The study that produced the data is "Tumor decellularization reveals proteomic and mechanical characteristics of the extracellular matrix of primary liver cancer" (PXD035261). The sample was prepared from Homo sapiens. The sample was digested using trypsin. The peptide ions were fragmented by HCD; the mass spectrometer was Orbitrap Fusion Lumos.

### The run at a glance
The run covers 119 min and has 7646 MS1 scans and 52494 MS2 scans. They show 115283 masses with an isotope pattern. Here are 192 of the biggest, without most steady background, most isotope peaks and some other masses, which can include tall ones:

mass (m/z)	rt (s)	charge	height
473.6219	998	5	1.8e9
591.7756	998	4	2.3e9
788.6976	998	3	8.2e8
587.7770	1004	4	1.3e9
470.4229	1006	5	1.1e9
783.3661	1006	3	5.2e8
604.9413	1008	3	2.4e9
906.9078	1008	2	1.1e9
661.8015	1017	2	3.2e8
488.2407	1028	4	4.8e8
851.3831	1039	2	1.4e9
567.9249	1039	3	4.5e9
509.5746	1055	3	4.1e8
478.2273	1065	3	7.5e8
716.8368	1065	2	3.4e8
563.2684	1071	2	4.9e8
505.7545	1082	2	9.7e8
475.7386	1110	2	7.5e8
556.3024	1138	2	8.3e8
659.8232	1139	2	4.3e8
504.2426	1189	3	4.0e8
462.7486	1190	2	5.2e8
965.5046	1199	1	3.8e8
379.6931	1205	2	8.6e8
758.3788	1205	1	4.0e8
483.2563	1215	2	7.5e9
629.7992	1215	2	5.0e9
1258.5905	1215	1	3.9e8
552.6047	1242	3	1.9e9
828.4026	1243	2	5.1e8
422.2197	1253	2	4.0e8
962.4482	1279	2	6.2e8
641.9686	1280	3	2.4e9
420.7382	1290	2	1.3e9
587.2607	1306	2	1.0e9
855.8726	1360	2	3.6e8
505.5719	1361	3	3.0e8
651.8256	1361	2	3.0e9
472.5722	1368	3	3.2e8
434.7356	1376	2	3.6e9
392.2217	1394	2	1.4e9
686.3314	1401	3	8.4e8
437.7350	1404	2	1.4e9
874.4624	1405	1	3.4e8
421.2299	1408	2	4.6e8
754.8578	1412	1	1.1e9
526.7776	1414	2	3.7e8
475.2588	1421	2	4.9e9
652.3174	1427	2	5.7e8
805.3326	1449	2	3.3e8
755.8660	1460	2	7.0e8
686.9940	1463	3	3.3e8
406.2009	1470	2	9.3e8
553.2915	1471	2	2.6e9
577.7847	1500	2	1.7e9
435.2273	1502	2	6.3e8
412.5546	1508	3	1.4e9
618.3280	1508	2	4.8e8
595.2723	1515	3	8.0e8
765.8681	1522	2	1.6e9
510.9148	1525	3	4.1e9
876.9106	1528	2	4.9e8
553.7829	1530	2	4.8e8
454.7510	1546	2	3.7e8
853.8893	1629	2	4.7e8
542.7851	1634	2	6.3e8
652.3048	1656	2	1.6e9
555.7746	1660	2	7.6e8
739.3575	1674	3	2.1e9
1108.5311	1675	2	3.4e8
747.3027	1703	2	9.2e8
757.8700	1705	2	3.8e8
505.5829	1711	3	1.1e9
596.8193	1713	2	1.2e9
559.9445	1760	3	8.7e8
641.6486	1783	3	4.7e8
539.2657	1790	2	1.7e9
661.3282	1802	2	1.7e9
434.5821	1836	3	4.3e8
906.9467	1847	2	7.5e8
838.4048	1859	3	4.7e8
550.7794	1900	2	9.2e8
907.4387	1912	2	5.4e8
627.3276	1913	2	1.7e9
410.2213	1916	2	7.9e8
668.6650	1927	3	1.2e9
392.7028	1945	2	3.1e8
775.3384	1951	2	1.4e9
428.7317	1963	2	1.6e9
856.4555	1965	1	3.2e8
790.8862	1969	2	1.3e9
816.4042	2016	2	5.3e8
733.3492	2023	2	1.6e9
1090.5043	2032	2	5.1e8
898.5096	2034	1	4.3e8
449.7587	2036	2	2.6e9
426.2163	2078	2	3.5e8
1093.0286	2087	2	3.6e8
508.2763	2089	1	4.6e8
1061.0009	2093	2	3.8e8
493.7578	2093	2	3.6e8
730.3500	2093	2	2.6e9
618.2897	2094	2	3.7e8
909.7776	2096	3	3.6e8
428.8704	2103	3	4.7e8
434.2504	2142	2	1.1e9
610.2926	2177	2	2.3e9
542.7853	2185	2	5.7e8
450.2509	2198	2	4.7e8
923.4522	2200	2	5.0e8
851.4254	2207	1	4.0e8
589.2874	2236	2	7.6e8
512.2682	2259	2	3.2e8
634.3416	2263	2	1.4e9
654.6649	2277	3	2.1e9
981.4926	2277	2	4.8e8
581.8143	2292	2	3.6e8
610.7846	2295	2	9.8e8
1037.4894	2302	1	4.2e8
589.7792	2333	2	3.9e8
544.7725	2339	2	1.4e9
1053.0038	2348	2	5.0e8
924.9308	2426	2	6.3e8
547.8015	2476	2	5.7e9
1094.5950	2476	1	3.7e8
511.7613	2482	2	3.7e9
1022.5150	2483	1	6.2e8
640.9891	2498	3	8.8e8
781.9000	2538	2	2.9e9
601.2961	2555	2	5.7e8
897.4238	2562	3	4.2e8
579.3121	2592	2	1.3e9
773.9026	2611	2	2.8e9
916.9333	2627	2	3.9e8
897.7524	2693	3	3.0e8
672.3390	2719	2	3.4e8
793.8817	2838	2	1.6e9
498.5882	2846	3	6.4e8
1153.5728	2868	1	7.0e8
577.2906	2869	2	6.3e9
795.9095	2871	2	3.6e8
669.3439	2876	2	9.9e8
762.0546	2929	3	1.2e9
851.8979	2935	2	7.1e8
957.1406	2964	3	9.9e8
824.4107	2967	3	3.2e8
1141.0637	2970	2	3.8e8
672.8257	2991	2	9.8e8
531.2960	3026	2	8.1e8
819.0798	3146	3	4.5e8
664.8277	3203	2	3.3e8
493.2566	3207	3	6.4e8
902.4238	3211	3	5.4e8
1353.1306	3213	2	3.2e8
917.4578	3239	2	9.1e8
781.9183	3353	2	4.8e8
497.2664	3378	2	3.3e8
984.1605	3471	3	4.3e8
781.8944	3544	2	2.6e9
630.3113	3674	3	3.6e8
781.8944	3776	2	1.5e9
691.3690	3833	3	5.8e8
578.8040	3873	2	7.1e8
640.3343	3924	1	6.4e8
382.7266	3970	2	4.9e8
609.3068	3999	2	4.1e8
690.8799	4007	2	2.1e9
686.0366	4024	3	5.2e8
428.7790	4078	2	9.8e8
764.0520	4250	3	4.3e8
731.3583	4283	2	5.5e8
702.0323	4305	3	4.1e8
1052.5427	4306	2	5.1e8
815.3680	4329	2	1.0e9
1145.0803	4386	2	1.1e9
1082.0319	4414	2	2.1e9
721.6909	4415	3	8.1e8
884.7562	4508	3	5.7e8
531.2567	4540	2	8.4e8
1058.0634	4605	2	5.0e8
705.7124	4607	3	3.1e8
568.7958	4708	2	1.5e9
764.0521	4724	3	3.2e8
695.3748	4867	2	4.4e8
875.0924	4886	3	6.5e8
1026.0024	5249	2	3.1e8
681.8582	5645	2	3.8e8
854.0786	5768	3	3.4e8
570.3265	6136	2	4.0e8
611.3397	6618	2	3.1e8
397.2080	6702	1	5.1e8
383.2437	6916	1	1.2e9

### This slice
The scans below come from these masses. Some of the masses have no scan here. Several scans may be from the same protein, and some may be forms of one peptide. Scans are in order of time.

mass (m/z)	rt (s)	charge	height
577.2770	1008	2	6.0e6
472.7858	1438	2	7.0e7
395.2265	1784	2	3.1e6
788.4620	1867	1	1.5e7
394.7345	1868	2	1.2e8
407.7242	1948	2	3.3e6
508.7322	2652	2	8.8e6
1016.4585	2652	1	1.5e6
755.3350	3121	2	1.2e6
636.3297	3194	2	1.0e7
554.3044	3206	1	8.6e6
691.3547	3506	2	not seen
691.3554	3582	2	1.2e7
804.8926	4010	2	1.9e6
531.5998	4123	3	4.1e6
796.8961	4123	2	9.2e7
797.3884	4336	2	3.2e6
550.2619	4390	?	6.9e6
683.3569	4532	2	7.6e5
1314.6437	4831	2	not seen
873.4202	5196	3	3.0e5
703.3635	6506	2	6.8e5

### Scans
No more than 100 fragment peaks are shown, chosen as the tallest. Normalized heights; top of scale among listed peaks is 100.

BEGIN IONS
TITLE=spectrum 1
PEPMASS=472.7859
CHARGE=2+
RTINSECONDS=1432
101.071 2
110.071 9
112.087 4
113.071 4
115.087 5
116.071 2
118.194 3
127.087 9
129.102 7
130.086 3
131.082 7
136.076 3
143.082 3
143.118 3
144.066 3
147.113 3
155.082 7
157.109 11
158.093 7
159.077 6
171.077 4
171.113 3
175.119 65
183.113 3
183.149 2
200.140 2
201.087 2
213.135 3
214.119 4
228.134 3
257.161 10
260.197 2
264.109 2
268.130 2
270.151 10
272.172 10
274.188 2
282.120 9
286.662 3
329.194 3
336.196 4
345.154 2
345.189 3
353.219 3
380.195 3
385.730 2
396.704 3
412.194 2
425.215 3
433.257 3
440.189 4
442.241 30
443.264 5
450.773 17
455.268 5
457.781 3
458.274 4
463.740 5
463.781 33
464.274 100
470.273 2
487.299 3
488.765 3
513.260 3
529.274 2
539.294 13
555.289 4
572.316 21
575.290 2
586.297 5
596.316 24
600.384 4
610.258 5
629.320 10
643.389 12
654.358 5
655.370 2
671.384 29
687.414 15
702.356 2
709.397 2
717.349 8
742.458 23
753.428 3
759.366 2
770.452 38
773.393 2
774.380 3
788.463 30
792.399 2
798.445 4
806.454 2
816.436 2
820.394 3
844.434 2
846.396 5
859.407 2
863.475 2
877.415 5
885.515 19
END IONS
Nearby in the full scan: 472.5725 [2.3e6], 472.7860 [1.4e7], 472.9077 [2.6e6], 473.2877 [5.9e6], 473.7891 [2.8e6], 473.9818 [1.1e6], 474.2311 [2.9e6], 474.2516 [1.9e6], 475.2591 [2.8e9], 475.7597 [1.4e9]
Peak assignments: y1 +R = 175.119 | y2 +V = 274.188 | y4 +NV = 487.299 | y5 +I = 600.384 | y6 +S = 687.414 | y7 +T = 788.463 | b3 +RTS = 345.189 | b4 +I = 458.274 | b5 +N = 572.316 | b5(2+) = 286.662 | b6 +V = 671.384 | b6(2+) = 336.196 | b7 +V = 770.452 | b7(2+) = 385.730 | y1-18 = 157.109 | y1-17 = 158.093 | y2-17 = 257.161 | y4-17 = 470.273 | b5-17 = 555.289 | b6-17 = 654.358 | b7-17 = 753.428 | a6 = 643.389 | a7 = 742.458 | prec-18(2+) = 463.781 | prec-17(2+) = 464.274 | internal IN-28 = 200.140 | internal NV = 214.119 | internal IN = 228.134 | imm. R-17 = 112.087
Best candidate: RTSINVVR [99%]

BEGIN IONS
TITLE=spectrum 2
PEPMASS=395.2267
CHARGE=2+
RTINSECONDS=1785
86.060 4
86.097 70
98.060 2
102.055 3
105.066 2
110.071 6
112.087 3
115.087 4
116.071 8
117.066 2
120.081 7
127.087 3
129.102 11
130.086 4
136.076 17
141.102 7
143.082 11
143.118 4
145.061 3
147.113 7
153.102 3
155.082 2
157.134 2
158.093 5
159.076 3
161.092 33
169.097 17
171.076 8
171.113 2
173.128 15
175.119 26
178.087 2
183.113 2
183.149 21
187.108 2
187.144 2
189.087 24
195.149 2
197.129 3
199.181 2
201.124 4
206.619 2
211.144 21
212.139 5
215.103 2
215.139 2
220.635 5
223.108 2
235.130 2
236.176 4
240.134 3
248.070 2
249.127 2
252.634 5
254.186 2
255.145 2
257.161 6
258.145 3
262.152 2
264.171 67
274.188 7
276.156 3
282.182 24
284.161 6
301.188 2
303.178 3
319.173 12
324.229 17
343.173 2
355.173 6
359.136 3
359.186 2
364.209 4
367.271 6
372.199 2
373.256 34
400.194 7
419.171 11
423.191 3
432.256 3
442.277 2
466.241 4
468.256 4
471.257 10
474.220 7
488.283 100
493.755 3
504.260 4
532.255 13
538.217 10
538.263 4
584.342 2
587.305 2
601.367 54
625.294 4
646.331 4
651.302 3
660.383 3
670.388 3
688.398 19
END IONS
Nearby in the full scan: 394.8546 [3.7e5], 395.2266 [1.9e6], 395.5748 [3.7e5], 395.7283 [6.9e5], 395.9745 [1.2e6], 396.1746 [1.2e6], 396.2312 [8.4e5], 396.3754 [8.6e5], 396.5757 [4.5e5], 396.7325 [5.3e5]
Peak assignments: y1 +R = 175.119 | y2 +V = 274.188 | y3 +V = 373.256 | y4 +N(deam) = 488.283 | y5 +I = 601.367 | y5(2+) = 301.188 | y6 +S = 688.398 | b2 +TS = 189.087 | y1-17 = 158.093 | y2-17 = 257.161 | y4-17 = 471.257 | y5-17 = 584.342 | y6-18 = 670.388 | b2-18 = 171.076 | b3-18 = 284.161 | a2 = 161.092 | internal SI-28 = 173.128 | internal SI-18 = 183.113 | internal N(deam)V-28 = 187.108 | internal SI = 201.124 | internal N(deam)V = 215.103 | imm. L/I = 86.097 | imm. R-17 = 112.087
Best candidate: TSIN(deam)VVR [99%]

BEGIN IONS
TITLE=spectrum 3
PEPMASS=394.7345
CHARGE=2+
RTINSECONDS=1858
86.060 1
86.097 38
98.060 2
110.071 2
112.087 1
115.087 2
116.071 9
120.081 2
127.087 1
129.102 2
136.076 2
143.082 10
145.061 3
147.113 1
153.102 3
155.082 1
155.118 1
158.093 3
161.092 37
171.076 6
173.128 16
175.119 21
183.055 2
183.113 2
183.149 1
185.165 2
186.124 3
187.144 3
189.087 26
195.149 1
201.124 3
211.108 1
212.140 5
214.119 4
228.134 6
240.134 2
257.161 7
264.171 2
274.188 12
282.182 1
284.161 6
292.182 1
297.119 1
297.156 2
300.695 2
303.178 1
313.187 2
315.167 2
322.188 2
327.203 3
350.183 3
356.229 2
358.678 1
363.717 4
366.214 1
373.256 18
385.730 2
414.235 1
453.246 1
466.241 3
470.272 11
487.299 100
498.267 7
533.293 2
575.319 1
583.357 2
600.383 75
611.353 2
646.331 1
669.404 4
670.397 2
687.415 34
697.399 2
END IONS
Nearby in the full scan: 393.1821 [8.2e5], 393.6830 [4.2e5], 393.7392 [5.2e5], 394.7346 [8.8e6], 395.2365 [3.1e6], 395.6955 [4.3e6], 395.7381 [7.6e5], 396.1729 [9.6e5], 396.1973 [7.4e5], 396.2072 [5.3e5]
Relative to scan 2, the neutral mass is about 0.98 Da lighter. The peaks in common include scan 2's b2, y1, y2 and y3. Shifted by that mass, divided by the ion's charge: that scan's y4 to 487.299, y5 to 600.383, y5(2+) to 300.695, y6 to 687.415.
Peak assignments: y1 +R = 175.119 | y2 +V = 274.188 | y3 +V = 373.256 | y4 +N = 487.299 | y5 +I = 600.383 | y5(2+) = 300.695 | y6 +S = 687.415 | b2 +TS = 189.087 | y1-17 = 158.093 | y2-17 = 257.161 | y3-17 = 356.229 | y4-17 = 470.272 | y5-17 = 583.357 | y5-17(2+) = 292.182 | y6-18 = 669.404 | b2-18 = 171.076 | b3-18 = 284.161 | a2 = 161.092 | prec-18(2+) = 385.730 | internal SI-28 = 173.128 | internal SI-18 = 183.113 | internal NV-28 = 186.124 | internal SI = 201.124 | internal NV = 214.119 | internal IN = 228.134 | internal SIN-18 = 297.156 | internal NVV = 313.187 | internal SIN = 315.167 | internal INV = 327.203 | internal SINV = 414.235 | imm. L/I = 86.097 | imm. R-17 = 112.087
Best candidate: TSINVVR [99%]

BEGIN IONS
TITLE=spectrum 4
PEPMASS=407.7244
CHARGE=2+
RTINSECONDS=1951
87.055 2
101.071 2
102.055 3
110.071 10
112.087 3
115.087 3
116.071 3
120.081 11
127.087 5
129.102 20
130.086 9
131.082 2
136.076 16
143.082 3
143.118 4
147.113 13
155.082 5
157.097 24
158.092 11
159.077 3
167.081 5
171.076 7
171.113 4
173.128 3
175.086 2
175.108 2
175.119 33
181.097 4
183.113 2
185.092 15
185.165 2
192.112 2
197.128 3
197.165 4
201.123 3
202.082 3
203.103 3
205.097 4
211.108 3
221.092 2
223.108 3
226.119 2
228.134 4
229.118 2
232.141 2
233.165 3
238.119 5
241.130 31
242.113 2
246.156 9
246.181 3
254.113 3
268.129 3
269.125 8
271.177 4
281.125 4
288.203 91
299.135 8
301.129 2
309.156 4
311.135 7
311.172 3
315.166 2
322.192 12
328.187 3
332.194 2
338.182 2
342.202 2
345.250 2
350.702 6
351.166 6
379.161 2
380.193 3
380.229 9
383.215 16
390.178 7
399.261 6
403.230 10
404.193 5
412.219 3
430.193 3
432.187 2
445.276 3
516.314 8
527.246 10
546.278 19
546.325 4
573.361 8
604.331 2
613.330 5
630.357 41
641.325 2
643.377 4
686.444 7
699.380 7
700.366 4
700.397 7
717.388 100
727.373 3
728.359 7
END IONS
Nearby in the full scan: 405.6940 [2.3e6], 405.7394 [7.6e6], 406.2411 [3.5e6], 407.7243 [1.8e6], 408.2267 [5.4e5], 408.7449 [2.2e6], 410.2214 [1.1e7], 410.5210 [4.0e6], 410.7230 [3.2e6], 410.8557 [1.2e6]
Peak assignments: y1 +R = 175.119 | y2 +L = 288.203 | y3 +D = 403.230 | y4 +L = 516.314 | y5 +N = 630.357 | y6 +S = 717.388 | b2 +PS = 185.092 | b3 +N = 299.135 | b4 +L = 412.219 | b5 +D = 527.246 | y1-17 = 158.092 | y2-17 = 271.177 | y5-17 = 613.330 | y6-18 = 699.380 | y6-17 = 700.366 | b2-18 = 167.081 | b3-18 = 281.125 | a2 = 157.097 | internal LD-28 = 201.123 | internal SN = 202.082 | internal NL = 228.134 | internal LD = 229.118 | internal SNL = 315.166 | internal LDL = 342.202 | internal SNLD = 430.193 | imm. N = 87.055 | imm. R-17 = 112.087
Best candidate: PSNLDLR [99%]

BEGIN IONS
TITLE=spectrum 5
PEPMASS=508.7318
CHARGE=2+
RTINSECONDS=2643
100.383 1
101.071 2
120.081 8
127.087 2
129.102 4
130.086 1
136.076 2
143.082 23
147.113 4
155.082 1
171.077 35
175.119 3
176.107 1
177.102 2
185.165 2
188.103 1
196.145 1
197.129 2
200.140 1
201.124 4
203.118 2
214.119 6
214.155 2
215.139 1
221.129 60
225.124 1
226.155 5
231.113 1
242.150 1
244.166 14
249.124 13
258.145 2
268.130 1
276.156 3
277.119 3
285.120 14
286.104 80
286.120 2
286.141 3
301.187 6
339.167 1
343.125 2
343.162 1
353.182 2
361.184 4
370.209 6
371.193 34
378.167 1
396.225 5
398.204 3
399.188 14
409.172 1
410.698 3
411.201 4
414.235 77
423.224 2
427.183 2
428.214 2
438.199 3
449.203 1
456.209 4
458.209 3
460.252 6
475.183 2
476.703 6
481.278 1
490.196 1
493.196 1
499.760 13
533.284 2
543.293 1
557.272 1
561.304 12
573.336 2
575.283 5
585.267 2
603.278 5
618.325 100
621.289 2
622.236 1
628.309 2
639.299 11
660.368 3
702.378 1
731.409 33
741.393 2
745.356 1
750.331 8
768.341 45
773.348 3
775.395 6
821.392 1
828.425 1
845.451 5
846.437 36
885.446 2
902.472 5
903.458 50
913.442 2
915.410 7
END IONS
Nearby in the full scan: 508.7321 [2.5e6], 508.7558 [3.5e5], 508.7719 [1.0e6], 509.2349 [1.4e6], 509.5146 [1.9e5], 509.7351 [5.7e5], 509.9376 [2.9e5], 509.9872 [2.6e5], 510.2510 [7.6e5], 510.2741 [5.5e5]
Peak assignments: y1 +K = 147.113 | y2 +Q(deam) = 276.156 | y3 +F = 423.224 | y5 +ES = 639.299 | y6 +E = 768.341 | y7 +F = 915.410 | y7(2+) = 458.209 | b2 +TF = 249.124 | b3 +E = 378.167 | y1-18 = 129.102 | y1-17 = 130.086 | y2-18 = 258.145 | y5-18 = 621.289 | y6-18 = 750.331 | y7-18(2+) = 449.203 | b2-18 = 231.113 | a2 = 221.129 | imm. F = 120.081
Best candidate: TFEESFQ(deam)K [90%]

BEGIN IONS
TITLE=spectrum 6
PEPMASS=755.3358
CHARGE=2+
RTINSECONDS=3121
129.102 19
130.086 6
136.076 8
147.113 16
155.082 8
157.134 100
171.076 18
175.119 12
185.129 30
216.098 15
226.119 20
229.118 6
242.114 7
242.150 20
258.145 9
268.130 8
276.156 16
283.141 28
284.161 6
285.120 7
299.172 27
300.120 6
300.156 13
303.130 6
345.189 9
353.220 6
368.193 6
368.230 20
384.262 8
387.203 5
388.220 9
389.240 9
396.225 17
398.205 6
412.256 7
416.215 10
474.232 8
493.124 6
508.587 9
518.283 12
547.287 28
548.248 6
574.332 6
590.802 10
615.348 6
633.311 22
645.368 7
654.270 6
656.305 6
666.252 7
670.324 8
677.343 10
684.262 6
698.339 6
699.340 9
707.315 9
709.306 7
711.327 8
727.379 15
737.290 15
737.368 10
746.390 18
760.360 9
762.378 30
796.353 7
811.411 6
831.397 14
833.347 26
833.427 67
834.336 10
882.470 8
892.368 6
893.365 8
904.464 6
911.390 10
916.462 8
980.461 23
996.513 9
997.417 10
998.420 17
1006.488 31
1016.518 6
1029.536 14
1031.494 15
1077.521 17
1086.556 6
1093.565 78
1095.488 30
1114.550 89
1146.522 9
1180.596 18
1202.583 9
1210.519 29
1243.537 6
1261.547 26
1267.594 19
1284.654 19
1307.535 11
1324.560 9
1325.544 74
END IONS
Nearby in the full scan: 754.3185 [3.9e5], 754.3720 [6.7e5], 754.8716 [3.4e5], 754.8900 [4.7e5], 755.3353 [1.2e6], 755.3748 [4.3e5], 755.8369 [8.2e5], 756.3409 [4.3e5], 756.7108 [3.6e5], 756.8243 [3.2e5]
Peak assignments: y1 +K = 147.113 | y2 +E = 276.156 | y3 +I = 389.240 | y4 +E = 518.283 | y5 +D = 633.311 | y6 +L = 746.390 | y7 +S = 833.427 | y8 +M(ox) = 980.461 | y9 +N(deam) = 1095.488 | y9(2+) = 548.248 | y10 +D = 1210.519 | y11 +D = 1325.544 | b2 +AI = 185.129 | b3 +D = 300.156 | y1-18 = 129.102 | y1-17 = 130.086 | y2-18 = 258.145 | y8-64 = 916.462 | y9-64 = 1031.494 | y10-64 = 1146.522 | y11-64 = 1261.547 | y11-18 = 1307.535 | y11-18(2+) = 654.270 | a2 = 157.134 | internal DDN(deam)M(ox) = 493.124
Best candidate: AIDDN(deam)M(ox)SLDEIEK [99%]

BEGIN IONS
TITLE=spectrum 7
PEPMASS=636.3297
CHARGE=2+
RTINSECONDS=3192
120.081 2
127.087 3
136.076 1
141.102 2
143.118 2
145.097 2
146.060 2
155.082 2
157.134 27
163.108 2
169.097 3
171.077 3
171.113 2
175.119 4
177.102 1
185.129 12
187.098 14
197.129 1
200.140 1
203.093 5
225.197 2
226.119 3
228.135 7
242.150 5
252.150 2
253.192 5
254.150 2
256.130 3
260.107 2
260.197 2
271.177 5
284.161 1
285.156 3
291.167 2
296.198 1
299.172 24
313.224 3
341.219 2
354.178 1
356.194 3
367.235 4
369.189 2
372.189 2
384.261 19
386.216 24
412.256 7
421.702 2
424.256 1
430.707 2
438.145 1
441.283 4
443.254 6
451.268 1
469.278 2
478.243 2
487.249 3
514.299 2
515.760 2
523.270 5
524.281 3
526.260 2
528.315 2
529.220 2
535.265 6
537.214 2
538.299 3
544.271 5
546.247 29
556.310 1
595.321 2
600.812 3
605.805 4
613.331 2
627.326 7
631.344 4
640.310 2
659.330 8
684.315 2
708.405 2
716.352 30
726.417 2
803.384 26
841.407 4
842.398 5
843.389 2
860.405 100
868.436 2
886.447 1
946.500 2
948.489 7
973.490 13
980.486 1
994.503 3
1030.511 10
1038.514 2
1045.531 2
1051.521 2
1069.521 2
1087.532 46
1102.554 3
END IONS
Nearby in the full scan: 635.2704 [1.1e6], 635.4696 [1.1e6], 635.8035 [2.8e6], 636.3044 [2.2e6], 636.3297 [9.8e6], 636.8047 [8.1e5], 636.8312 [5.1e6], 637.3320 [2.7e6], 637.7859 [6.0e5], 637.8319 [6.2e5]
Peak assignments: y1 +R = 175.119 | y3 +PN = 386.216 | y4 +C(cam) = 546.247 | y5 +I = 659.330 | y6 +G = 716.352 | y7 +S = 803.384 | y8 +G = 860.405 | y8(2+) = 430.707 | y9 +L = 973.490 | y9(2+) = 487.249 | y10 +G = 1030.511 | y10(2+) = 515.760 | y11 +G = 1087.532 | y11(2+) = 544.271 | y12(2+) +L = 600.812 | b2 +AL = 185.129 | b3 +G = 242.150 | b4 +G = 299.172 | b5 +L = 412.256 | b6 +G = 469.278 | b7 +S = 556.310 | b8 +G = 613.331 | b9 +I = 726.417 | b10 +C(cam) = 886.447 | y3-17 = 369.189 | y4-17 = 529.220 | y8-18 = 842.398 | y8-18(2+) = 421.702 | y9-18(2+) = 478.243 | y11-18 = 1069.521 | y11-18(2+) = 535.265 | b6-18 = 451.268 | b7-18 = 538.299 | b8-18 = 595.321 | b9-18 = 708.405 | b10-18 = 868.436 | a2 = 157.134 | a4 = 271.177 | a5 = 384.261 | a6 = 441.283 | a7 = 528.315 | prec-18(2+) = 627.326 | internal LG-28 = 143.118 | internal LG = 171.113 | internal LGG = 228.135 | internal GGLG = 285.156 | internal LGGL = 341.219
Best candidate: ALGGLGSGIC(cam)PNR [99%]

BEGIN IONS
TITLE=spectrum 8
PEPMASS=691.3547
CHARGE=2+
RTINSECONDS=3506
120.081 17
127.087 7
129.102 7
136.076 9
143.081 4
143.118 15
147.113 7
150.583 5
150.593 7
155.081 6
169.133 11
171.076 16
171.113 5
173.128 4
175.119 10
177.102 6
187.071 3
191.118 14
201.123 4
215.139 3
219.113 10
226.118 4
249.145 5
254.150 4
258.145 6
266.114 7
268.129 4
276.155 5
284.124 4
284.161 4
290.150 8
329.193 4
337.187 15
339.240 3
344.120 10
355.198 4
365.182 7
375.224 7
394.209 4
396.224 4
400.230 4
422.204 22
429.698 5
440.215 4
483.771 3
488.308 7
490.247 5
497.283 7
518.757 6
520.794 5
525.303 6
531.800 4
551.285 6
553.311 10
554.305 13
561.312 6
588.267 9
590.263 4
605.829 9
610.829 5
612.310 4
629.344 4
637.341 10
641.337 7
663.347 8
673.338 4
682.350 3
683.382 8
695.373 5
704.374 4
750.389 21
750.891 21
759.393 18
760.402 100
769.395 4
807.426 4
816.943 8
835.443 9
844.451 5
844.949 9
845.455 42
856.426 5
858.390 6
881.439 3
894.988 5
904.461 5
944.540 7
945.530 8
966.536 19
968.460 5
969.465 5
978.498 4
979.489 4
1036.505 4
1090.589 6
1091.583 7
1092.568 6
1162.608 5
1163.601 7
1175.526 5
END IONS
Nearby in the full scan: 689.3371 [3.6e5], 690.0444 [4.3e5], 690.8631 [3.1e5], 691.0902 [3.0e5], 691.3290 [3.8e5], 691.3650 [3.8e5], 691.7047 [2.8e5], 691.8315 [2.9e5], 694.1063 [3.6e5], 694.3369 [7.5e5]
Peak assignments: y1 +K = 147.113 | y2 +E = 276.155 | y3 +V = 375.224 | y4 +L = 488.308 | y8 = 945.530 | y9 +M(ox) = 1092.568 | y10 +A = 1163.601 | b2 +AF = 219.113 | b3 +A = 290.150 | y1-18 = 129.102 | y2-18 = 258.145 | a2 = 191.118 | prec-18(2+) = 682.350 | imm. F = 120.081
Best candidate: AFAM(ox)TN(deam)QILVEK [40%]; AFAM(ox)TNQ(deam)ILVEK [40%]

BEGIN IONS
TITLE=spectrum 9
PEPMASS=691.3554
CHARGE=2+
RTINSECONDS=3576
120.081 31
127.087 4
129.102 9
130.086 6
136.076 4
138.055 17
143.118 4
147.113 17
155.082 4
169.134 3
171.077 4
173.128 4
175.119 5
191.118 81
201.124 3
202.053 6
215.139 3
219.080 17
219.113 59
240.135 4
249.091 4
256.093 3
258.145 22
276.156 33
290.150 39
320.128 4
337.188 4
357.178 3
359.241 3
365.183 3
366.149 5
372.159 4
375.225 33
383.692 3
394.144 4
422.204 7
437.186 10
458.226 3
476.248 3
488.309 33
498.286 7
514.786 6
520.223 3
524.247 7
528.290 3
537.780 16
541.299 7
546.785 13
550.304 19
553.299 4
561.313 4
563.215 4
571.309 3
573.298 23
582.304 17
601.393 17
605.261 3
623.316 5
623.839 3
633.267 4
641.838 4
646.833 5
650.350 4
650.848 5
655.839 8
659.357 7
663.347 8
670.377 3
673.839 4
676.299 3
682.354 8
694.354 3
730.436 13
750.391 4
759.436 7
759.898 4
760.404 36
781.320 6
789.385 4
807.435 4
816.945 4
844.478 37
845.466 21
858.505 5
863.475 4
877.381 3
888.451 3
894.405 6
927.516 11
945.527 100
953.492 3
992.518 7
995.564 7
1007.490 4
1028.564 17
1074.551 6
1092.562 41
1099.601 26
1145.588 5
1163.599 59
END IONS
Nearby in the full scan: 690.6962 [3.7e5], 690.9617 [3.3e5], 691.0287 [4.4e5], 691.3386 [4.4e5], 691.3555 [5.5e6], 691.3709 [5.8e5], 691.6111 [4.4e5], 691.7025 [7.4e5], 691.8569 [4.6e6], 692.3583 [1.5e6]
Peak assignments: y1 +K = 147.113 | y2 +E = 276.156 | y3 +V = 375.225 | y4 +L = 488.309 | y5 +I = 601.393 | y6 +Q(deam) = 730.436 | y7 +N = 844.478 | y8 +T = 945.527 | y9 +M(ox) = 1092.562 | y9(2+) = 546.785 | y10 +A = 1163.599 | y10(2+) = 582.304 | y11(2+) +F = 655.839 | b2 +AF = 219.113 | b3 +A = 290.150 | b4 +M(ox) = 437.186 | b7 +TNQ(deam) = 781.320 | b8 +I = 894.405 | b9 +L = 1007.490 | y1-18 = 129.102 | y1-17 = 130.086 | y2-18 = 258.145 | y8-18 = 927.516 | y9-64 = 1028.564 | y9-18 = 1074.551 | y9-64(2+) = 514.786 | y9-18(2+) = 537.780 | y10-64 = 1099.601 | y10-18 = 1145.588 | y10-64(2+) = 550.304 | y10-18(2+) = 573.298 | y11-64(2+) = 623.839 | y11-18(2+) = 646.833 | b5-18 = 520.223 | b8-17 = 877.381 | a2 = 191.118 | prec-64(2+) = 659.357 | prec-18(2+) = 682.354 | internal AM(ox) = 219.080 | internal M(ox)T = 249.091 | internal AM(ox)T = 320.128 | internal NQ(deam)I = 357.178 | internal FAM(ox) = 366.149 | internal TNQ(deam)I = 458.226 | imm. F = 120.081
Best candidate: AFAM(ox)TNQ(deam)ILVEK [95%]

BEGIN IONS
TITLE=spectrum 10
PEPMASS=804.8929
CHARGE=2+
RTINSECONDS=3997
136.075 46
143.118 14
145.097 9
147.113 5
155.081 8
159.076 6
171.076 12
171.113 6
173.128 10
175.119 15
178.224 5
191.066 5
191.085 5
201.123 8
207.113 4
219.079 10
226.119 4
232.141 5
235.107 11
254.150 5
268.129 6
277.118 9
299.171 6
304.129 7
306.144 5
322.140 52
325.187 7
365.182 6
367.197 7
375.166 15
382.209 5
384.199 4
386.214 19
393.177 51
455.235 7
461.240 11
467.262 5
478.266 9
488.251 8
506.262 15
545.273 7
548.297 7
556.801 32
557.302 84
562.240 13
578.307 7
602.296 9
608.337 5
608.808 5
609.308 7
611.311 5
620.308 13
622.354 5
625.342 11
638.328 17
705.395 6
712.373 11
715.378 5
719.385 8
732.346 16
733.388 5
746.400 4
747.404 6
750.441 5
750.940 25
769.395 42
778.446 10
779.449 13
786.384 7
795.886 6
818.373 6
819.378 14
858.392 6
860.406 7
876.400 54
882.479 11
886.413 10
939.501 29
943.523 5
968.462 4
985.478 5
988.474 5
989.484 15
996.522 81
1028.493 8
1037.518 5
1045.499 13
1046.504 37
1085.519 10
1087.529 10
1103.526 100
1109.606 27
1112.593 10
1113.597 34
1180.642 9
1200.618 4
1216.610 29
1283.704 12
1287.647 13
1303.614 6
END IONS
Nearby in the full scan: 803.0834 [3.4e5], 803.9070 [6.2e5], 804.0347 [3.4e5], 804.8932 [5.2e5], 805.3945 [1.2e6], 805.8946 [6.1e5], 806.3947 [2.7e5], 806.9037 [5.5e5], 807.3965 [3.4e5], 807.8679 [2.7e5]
Peak assignments: y1 +R = 175.119 | y4 +C(cam)P(ox)N = 562.240 | y6 +GI = 732.346 | y7 +S = 819.378 | y8 +G = 876.400 | y9 +L = 989.484 | y10 +G = 1046.504 | y11 +G = 1103.526 | y12 +L = 1216.610 | y12(2+) = 608.808 | y13 +A = 1287.647 | b2 +SA = 159.076 | b3 +Y = 322.140 | b4 +A = 393.177 | b5 +L = 506.262 | b7 +GG = 620.308 | b8 +L = 733.388 | y3-18 = 384.199 | y8-18 = 858.392 | y10-18 = 1028.493 | y11-18 = 1085.519 | b3-18 = 304.129 | b4-18 = 375.166 | b5-18 = 488.251 | b6-18 = 545.273 | b7-18 = 602.296 | b8-18 = 715.378 | a4 = 365.182 | a5 = 478.266 | a8 = 705.395 | prec-18(2+) = 795.886 | internal LG-28 = 143.118 | internal LG = 171.113 | internal AY-28 = 207.113 | internal AY = 235.107 | internal ALGG = 299.171 | internal AYA = 306.144 | imm. Y = 136.075 | y12(2+) iso1 = 609.308
Best candidate: SAYALGGLGSGIC(cam)P(ox)NR [70%]

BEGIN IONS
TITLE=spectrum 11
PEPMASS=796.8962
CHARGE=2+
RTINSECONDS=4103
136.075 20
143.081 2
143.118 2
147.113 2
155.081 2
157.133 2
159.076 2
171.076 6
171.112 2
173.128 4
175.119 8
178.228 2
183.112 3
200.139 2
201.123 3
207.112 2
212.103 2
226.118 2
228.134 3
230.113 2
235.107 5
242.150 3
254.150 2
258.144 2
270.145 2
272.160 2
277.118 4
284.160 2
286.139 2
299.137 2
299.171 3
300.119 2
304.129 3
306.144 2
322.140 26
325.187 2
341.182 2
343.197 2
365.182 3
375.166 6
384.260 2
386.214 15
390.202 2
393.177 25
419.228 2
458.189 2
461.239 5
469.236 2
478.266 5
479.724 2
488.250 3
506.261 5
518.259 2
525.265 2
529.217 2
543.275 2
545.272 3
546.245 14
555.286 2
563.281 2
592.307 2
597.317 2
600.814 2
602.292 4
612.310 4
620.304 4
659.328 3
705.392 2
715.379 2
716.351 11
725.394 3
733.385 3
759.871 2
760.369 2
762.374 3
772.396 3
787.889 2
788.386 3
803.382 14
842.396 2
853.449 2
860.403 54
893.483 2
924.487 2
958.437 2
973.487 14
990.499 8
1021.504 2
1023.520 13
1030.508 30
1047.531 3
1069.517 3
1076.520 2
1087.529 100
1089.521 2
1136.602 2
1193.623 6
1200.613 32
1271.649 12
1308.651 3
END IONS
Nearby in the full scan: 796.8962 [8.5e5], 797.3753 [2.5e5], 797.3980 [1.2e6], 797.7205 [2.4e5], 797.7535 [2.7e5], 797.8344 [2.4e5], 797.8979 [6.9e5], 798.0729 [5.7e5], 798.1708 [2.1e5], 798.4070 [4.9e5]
Against scan 7, this peptide measures about 321.13 Da heavier. Shared peaks include scan 7's y5, y6, y7, y8, y9, y10, y11 and y12(2+). Moved by the same mass: that scan's b2 to 506.261 (b5 here), b3 to 563.281 (b6 here), b4 to 620.304 (b7 here), b5 to 733.385 (b8 here).
Peak assignments: y1 +R = 175.119 | y3 +PN = 386.214 | y4 +C(cam) = 546.245 | y5 +I = 659.328 | y6 +G = 716.351 | y7 +S = 803.382 | y8 +G = 860.403 | y9 +L = 973.487 | y10 +G = 1030.508 | y11 +G = 1087.529 | y12 +L = 1200.613 | y12(2+) = 600.814 | y13 +A = 1271.649 | b2 +SA = 159.076 | b3 +Y = 322.140 | b4 +A = 393.177 | b5 +L = 506.261 | b6 +G = 563.281 | b7 +G = 620.304 | b8 +L = 733.385 | y4-17 = 529.217 | y8-18 = 842.396 | y11-18 = 1069.517 | b3-18 = 304.129 | b4-18 = 375.166 | b5-18 = 488.250 | b6-18 = 545.272 | b7-18 = 602.292 | b8-18 = 715.379 | b9-18 = 772.396 | a4 = 365.182 | a5 = 478.266 | a7 = 592.307 | a8 = 705.392 | prec-18(2+) = 787.889 | prec-17(2+) = 788.386 | internal LG-28 = 143.118 | internal LG = 171.112 | internal AY-28 = 207.112 | internal PN = 212.103 | internal LGG = 228.134 | internal AY = 235.107 | internal ALG = 242.150 | internal LGS = 258.144 | internal ALGG = 299.171 | internal AYA = 306.144 | internal AYAL = 419.228 | imm. Y = 136.075
Best candidate: SAYALGGLGSGIC(cam)PNR [99%]

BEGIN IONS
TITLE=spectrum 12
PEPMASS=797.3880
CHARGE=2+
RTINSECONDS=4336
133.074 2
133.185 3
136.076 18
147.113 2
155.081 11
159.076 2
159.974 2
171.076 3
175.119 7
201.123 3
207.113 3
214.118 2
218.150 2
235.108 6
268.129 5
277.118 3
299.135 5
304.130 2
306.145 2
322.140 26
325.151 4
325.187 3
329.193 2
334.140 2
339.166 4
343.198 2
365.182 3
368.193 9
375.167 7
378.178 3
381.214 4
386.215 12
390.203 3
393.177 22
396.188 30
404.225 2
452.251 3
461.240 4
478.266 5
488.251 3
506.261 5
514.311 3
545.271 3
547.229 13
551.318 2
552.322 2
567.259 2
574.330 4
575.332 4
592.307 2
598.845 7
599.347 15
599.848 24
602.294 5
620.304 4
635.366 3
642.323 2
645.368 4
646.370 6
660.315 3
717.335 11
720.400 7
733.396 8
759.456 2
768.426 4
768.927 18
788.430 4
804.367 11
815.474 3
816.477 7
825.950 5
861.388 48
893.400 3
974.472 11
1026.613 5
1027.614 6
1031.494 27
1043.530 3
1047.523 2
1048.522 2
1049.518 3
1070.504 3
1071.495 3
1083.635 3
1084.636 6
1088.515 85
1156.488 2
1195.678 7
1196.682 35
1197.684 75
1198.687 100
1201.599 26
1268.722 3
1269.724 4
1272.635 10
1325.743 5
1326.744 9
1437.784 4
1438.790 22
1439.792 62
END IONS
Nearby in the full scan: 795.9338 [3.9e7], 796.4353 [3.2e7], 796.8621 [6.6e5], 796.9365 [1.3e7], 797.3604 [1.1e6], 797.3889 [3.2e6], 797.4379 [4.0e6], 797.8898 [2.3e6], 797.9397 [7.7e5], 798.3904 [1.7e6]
Compared with scan 11, this peptide measures about 0.98 Da heavier. Recurring here: that scan's b2, b3, b4, b5, b7 and y1. Shifted by that mass: scan 11's y4 to 547.229, y5 to 660.315, y6 to 717.335, y7 to 804.367, y8 to 861.388.
Peak assignments: y1 +R = 175.119 | y4 +C(cam)PN(deam) = 547.229 | y5 +I = 660.315 | y6 +G = 717.335 | y7 +S = 804.367 | y8 +G = 861.388 | y9 +L = 974.472 | y10 +G = 1031.494 | y11 +G = 1088.515 | y12 +L = 1201.599 | y13 +A = 1272.635 | b2 +SA = 159.076 | b3 +Y = 322.140 | b4 +A = 393.177 | b5 +L = 506.261 | b7 +GG = 620.304 | y11-18 = 1070.504 | y11-17 = 1071.495 | b3-18 = 304.130 | b4-18 = 375.167 | b5-18 = 488.251 | b6-18 = 545.271 | b7-18 = 602.294 | a4 = 365.182 | a5 = 478.266 | a7 = 592.307 | internal AYA = 306.145 | imm. Y = 136.076
Best candidate: SAYALGGLGSGIC(cam)PN(deam)R [90%]

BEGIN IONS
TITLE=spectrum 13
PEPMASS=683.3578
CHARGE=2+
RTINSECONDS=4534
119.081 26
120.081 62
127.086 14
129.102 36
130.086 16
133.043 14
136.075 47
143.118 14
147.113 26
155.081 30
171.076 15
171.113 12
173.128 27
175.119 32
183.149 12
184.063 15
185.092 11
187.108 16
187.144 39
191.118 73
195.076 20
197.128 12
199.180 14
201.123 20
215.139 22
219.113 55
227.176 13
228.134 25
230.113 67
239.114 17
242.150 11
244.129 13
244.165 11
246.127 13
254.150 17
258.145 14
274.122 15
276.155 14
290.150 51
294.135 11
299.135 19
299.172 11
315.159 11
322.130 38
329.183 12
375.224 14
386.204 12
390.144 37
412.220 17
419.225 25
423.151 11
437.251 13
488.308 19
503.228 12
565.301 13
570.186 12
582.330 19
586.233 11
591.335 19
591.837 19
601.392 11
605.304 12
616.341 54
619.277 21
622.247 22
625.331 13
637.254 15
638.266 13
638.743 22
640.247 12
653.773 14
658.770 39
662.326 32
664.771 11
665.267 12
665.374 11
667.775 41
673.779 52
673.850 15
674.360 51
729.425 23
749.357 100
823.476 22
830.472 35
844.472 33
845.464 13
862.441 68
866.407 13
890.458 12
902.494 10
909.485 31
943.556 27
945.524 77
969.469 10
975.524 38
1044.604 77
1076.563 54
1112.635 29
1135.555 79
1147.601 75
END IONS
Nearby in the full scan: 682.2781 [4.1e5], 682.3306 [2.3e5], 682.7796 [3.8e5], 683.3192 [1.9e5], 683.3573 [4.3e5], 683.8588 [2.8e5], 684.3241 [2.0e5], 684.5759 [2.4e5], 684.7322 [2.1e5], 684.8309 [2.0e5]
Compared with scan 9, this peptide measures about 16.00 Da lighter. Shared peaks include that scan's b3, y1, y2, y3, y4, y5, y7 and y8. Moved by the same mass: that scan's y9 to 1076.563, y10 to 1147.601.
Peak assignments: y1 +K = 147.113 | y2 +E = 276.155 | y3 +V = 375.224 | y4 +L = 488.308 | y5 +I = 601.392 | y7 +N(deam)Q = 844.472 | y8 +T = 945.524 | y9 +M = 1076.563 | y10 +A = 1147.601 | b2 +AF = 219.113 | b3 +A = 290.150 | y1-18 = 129.102 | y1-17 = 130.086 | y2-18 = 258.145 | y10-18(2+) = 565.301 | a2 = 191.118 | imm. F = 120.081
Best candidate: AFAMTN(deam)QILVEK [60%]; AFAMTNQ(deam)ILVEK [40%]

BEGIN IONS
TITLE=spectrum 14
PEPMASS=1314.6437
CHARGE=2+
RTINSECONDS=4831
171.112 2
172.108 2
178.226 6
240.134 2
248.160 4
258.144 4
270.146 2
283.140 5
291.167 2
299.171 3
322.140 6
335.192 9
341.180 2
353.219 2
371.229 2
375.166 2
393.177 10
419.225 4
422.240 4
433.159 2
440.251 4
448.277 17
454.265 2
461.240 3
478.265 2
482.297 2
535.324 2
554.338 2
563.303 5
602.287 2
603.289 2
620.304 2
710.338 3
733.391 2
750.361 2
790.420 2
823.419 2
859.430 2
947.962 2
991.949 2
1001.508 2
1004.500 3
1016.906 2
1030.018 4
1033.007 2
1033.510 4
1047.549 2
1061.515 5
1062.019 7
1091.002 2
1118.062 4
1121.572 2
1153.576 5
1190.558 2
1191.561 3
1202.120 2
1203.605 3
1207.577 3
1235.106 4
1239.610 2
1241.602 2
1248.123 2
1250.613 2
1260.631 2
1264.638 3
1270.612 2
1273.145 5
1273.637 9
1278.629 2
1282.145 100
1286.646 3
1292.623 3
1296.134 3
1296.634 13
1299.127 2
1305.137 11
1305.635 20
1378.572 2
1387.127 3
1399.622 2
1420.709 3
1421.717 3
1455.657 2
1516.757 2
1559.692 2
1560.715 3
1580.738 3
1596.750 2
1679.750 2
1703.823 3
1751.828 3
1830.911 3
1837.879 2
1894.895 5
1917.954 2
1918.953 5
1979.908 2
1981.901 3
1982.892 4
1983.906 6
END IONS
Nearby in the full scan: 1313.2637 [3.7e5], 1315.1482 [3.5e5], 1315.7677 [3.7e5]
Peak assignments: y2 +TK = 248.160 | y3 +S = 335.192 | y4 +L = 448.277 | y5 +D = 563.303 | y6 +M(ox) = 710.338 | y7 +L = 823.419 | y12 = 1420.709 | y13 +C(cam) = 1580.738 | y16 +SGI = 1837.879 | y17 +G = 1894.895 | y17(2+) = 947.962 | y18(2+) +L = 1004.500 | y20(2+) +GG = 1061.515 | y21(2+) +L = 1118.062 | y22(2+) +A = 1153.576 | y23(2+) +Y = 1235.106 | b3 +SAY = 322.140 | b4 +A = 393.177 | b7 +LGG = 620.304 | b8 +L = 733.391 | b12 = 1047.549 | b13 +C(cam) = 1207.577 | b17 = 1703.823 | b19 +TL = 1917.954 | b20(2+) +M(ox) = 1033.007 | b23(2+) +DLS = 1190.558 | y17-64 = 1830.911 | y22-64(2+) = 1121.572 | b4-18 = 375.166 | b7-18 = 602.287 | b10-18 = 859.430 | prec-64(2+) = 1282.145 | prec-18(2+) = 1305.137 | prec-17(2+) = 1305.635 | internal LGS-18 = 240.134 | internal LGS = 258.144 | internal ALGG = 299.171 | internal AYAL = 419.225 | b7-18 iso1 = 603.289 | b20(2+) iso1 = 1033.510 | y20(2+) iso1 = 1062.019 | y12 iso1 = 1421.717 | b19 iso1 = 1918.953
Best candidate: SAYALGGLGSGIC(cam)PNRETLM(ox)DLSTK isolated at M+1 [99%]

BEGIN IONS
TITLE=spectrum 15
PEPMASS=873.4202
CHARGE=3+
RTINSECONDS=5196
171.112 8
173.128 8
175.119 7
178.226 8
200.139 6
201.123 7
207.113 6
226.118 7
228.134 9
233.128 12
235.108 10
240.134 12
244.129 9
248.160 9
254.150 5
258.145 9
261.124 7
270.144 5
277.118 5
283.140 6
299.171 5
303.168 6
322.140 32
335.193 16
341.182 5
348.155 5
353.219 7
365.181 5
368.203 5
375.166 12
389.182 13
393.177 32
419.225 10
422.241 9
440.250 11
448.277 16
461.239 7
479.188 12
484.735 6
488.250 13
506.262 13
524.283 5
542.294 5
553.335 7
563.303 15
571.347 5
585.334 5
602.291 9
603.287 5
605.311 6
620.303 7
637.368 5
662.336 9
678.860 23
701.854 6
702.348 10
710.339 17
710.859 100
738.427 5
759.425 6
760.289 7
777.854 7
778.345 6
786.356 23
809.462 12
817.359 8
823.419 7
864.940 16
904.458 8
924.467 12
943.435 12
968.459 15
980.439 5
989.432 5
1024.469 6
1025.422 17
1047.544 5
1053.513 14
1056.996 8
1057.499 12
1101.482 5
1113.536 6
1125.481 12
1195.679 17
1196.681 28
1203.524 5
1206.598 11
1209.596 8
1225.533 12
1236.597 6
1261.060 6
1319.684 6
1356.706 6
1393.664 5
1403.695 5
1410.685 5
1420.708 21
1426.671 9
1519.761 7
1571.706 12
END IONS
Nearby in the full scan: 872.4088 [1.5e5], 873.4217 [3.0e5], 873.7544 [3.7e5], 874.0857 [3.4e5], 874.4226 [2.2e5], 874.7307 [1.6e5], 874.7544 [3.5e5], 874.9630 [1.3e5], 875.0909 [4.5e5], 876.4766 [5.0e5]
Relative to scan 11, this peptide measures about 1025.46 Da heavier. Shared peaks include that scan's b3, b4, b5 and b7. Moved by the same mass, divided by the ion's charge: that scan's y4 to 1571.706 (y13 here), y12(2+) to 1113.536 (y21(2+) here).
Peak assignments: y2 +TK = 248.160 | y3 +S = 335.193 | y4 +L = 448.277 | y5 +D = 563.303 | y6 +M(ox) = 710.339 | y7 +L = 823.419 | y8 +T = 924.467 | y9 +E = 1053.513 | y10(2+) +R = 605.311 | y11(2+) +N = 662.336 | y12 +P = 1420.708 | y12(2+) = 710.859 | y13 +C(triox) = 1571.706 | y13(2+) = 786.356 | y17(2+) = 943.435 | y20(2+) +GGL = 1056.996 | y21(2+) +L = 1113.536 | b3 +SAY = 322.140 | b4 +A = 393.177 | b5 +L = 506.262 | b7 +GG = 620.303 | b12 = 1047.544 | y7-64 = 759.425 | y12-64 = 1356.706 | y12-17 = 1403.695 | y12-64(2+) = 678.860 | y12-18(2+) = 701.854 | y12-17(2+) = 702.348 | b4-18 = 375.166 | b5-18 = 488.250 | b7-18 = 602.291 | a4 = 365.181 | internal LG = 171.112 | internal LS-28 = 173.128 | internal LS = 201.123 | internal AY-28 = 207.113 | internal LGG = 228.134 | internal AY = 235.108 | internal LGS-18 = 240.134 | internal LGS = 258.145 | internal ALGG = 299.171 | internal PNR = 368.203 | y20(2+) iso1 = 1057.499
Best candidate: SAYALGGLGSGIC(triox)PNRETLM(ox)DLSTK [90%]

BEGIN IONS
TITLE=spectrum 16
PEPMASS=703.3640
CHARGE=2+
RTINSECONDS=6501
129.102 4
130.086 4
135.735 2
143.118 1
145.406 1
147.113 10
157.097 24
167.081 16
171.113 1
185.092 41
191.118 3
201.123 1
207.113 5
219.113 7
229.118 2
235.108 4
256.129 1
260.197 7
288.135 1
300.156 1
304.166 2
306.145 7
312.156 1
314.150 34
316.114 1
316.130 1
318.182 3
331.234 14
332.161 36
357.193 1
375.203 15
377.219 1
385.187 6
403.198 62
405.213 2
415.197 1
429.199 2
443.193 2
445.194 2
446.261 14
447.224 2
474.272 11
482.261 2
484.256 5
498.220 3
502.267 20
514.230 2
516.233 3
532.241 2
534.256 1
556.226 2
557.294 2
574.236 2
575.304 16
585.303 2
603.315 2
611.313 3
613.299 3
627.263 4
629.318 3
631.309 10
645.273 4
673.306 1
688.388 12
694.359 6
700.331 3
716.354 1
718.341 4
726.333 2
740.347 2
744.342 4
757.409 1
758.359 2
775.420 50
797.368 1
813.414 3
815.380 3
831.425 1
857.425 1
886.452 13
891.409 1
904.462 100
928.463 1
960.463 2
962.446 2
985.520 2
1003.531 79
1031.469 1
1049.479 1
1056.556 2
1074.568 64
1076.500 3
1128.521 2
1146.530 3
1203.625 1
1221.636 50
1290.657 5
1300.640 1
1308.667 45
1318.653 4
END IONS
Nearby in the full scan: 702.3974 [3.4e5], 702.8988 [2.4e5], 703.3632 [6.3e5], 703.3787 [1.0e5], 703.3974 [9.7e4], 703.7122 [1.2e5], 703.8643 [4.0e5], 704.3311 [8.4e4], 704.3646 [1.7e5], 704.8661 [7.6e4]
Peak assignments: y1 +K = 147.113 | y2 +L = 260.197 | y3 +A = 331.234 | y4 +D = 446.261 | y5 +E = 575.304 | y6 +I = 688.388 | y7 +S = 775.420 | y8 +E = 904.462 | y9 +V = 1003.531 | y10 +A = 1074.568 | y11 +F = 1221.636 | y12 +S = 1308.667 | b2 +PS = 185.092 | b3 +F = 332.161 | b4 +A = 403.198 | b5 +V = 502.267 | b6 +E = 631.309 | b7 +S = 718.341 | b8 +I = 831.425 | b9 +E = 960.463 | b11 +DA = 1146.530 | y1-18 = 129.102 | y1-17 = 130.086 | y5-18 = 557.294 | y7-18 = 757.409 | y8-18 = 886.452 | y9-18 = 985.520 | y10-18 = 1056.556 | y11-18 = 1203.625 | y12-18 = 1290.657 | b2-18 = 167.081 | b3-18 = 314.150 | b4-18 = 385.187 | b5-18 = 484.256 | b6-18 = 613.299 | b7-18 = 700.331 | b8-18 = 813.414 | b11-18 = 1128.521 | a2 = 157.097 | a3 = 304.166 | a4 = 375.203 | a5 = 474.272 | a6 = 603.315 | prec-18(2+) = 694.359 | internal AV-28 = 143.118 | internal AV = 171.113 | internal FA-28 = 191.118 | internal SI = 201.123 | internal SF-28 = 207.113 | internal FA = 219.113 | internal VE = 229.118 | internal SF = 235.108 | internal SFA-18 = 288.135 | internal AVE = 300.156 | internal SFA = 306.145 | internal EDA = 316.114 | internal FAV = 318.182 | internal SFAV = 405.213 | internal IEDA = 429.199 | internal SIED = 445.194 | internal FAVE = 447.224
Best candidate: PSFAVESIEDALK [99%]

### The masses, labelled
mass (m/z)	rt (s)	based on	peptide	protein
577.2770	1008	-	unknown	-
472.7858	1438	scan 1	RTSINVVR	CPS1
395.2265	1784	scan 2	TSIN(deam)VVR	CPS1 (or a close relative)
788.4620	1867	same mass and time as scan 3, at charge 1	TSINVVR	CPS1 (or a close relative)
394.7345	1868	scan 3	TSINVVR	CPS1 (or a close relative)
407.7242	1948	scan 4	PSNLDLR	CPS1
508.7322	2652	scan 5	TFEESFQ(deam)K	CPS1
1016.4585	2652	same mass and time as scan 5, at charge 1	TFEESFQ(deam)K	CPS1
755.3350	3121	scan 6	AIDDN(deam)M(ox)SLDEIEK	CPS1
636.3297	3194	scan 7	ALGGLGSGIC(cam)PNR	CPS1
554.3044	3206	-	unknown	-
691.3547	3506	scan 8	AFAM(ox)TN(deam)QILVEK (only a guess)	CPS1, if the peptide is right
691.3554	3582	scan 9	AFAM(ox)TNQ(deam)ILVEK	CPS1
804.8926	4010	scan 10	SAYALGGLGSGIC(cam)P(ox)NR (uncertain)	CPS1, if the peptide is right
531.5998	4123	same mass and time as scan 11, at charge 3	SAYALGGLGSGIC(cam)PNR	CPS1
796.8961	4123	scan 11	SAYALGGLGSGIC(cam)PNR	CPS1
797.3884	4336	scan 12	SAYALGGLGSGIC(cam)PN(deam)R	CPS1
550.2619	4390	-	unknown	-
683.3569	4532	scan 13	AFAMTN(deam)QILVEK (site uncertain)	CPS1
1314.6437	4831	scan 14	SAYALGGLGSGIC(cam)PNRETLM(ox)DLSTK isolated at M+1	CPS1
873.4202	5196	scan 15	SAYALGGLGSGIC(triox)PNRETLM(ox)DLSTK	CPS1
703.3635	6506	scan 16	PSFAVESIEDALK	CPS1

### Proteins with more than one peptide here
- Scans 1, 2, 3, 4, 5, 6, 7, 9, 11, 12, 13, 14, 15 and 16: 10 peptides of Carbamoyl-phosphate synthase [ammonia], mitochondrial (CPS1, P31327). These scans cover residues 563-575, 588-624, 682-689, 804-811, 834-840 and 857-869 of its 1500 residues. 1 of the peptides could also come from a close relative. Scans 8 and 10 may belong here too.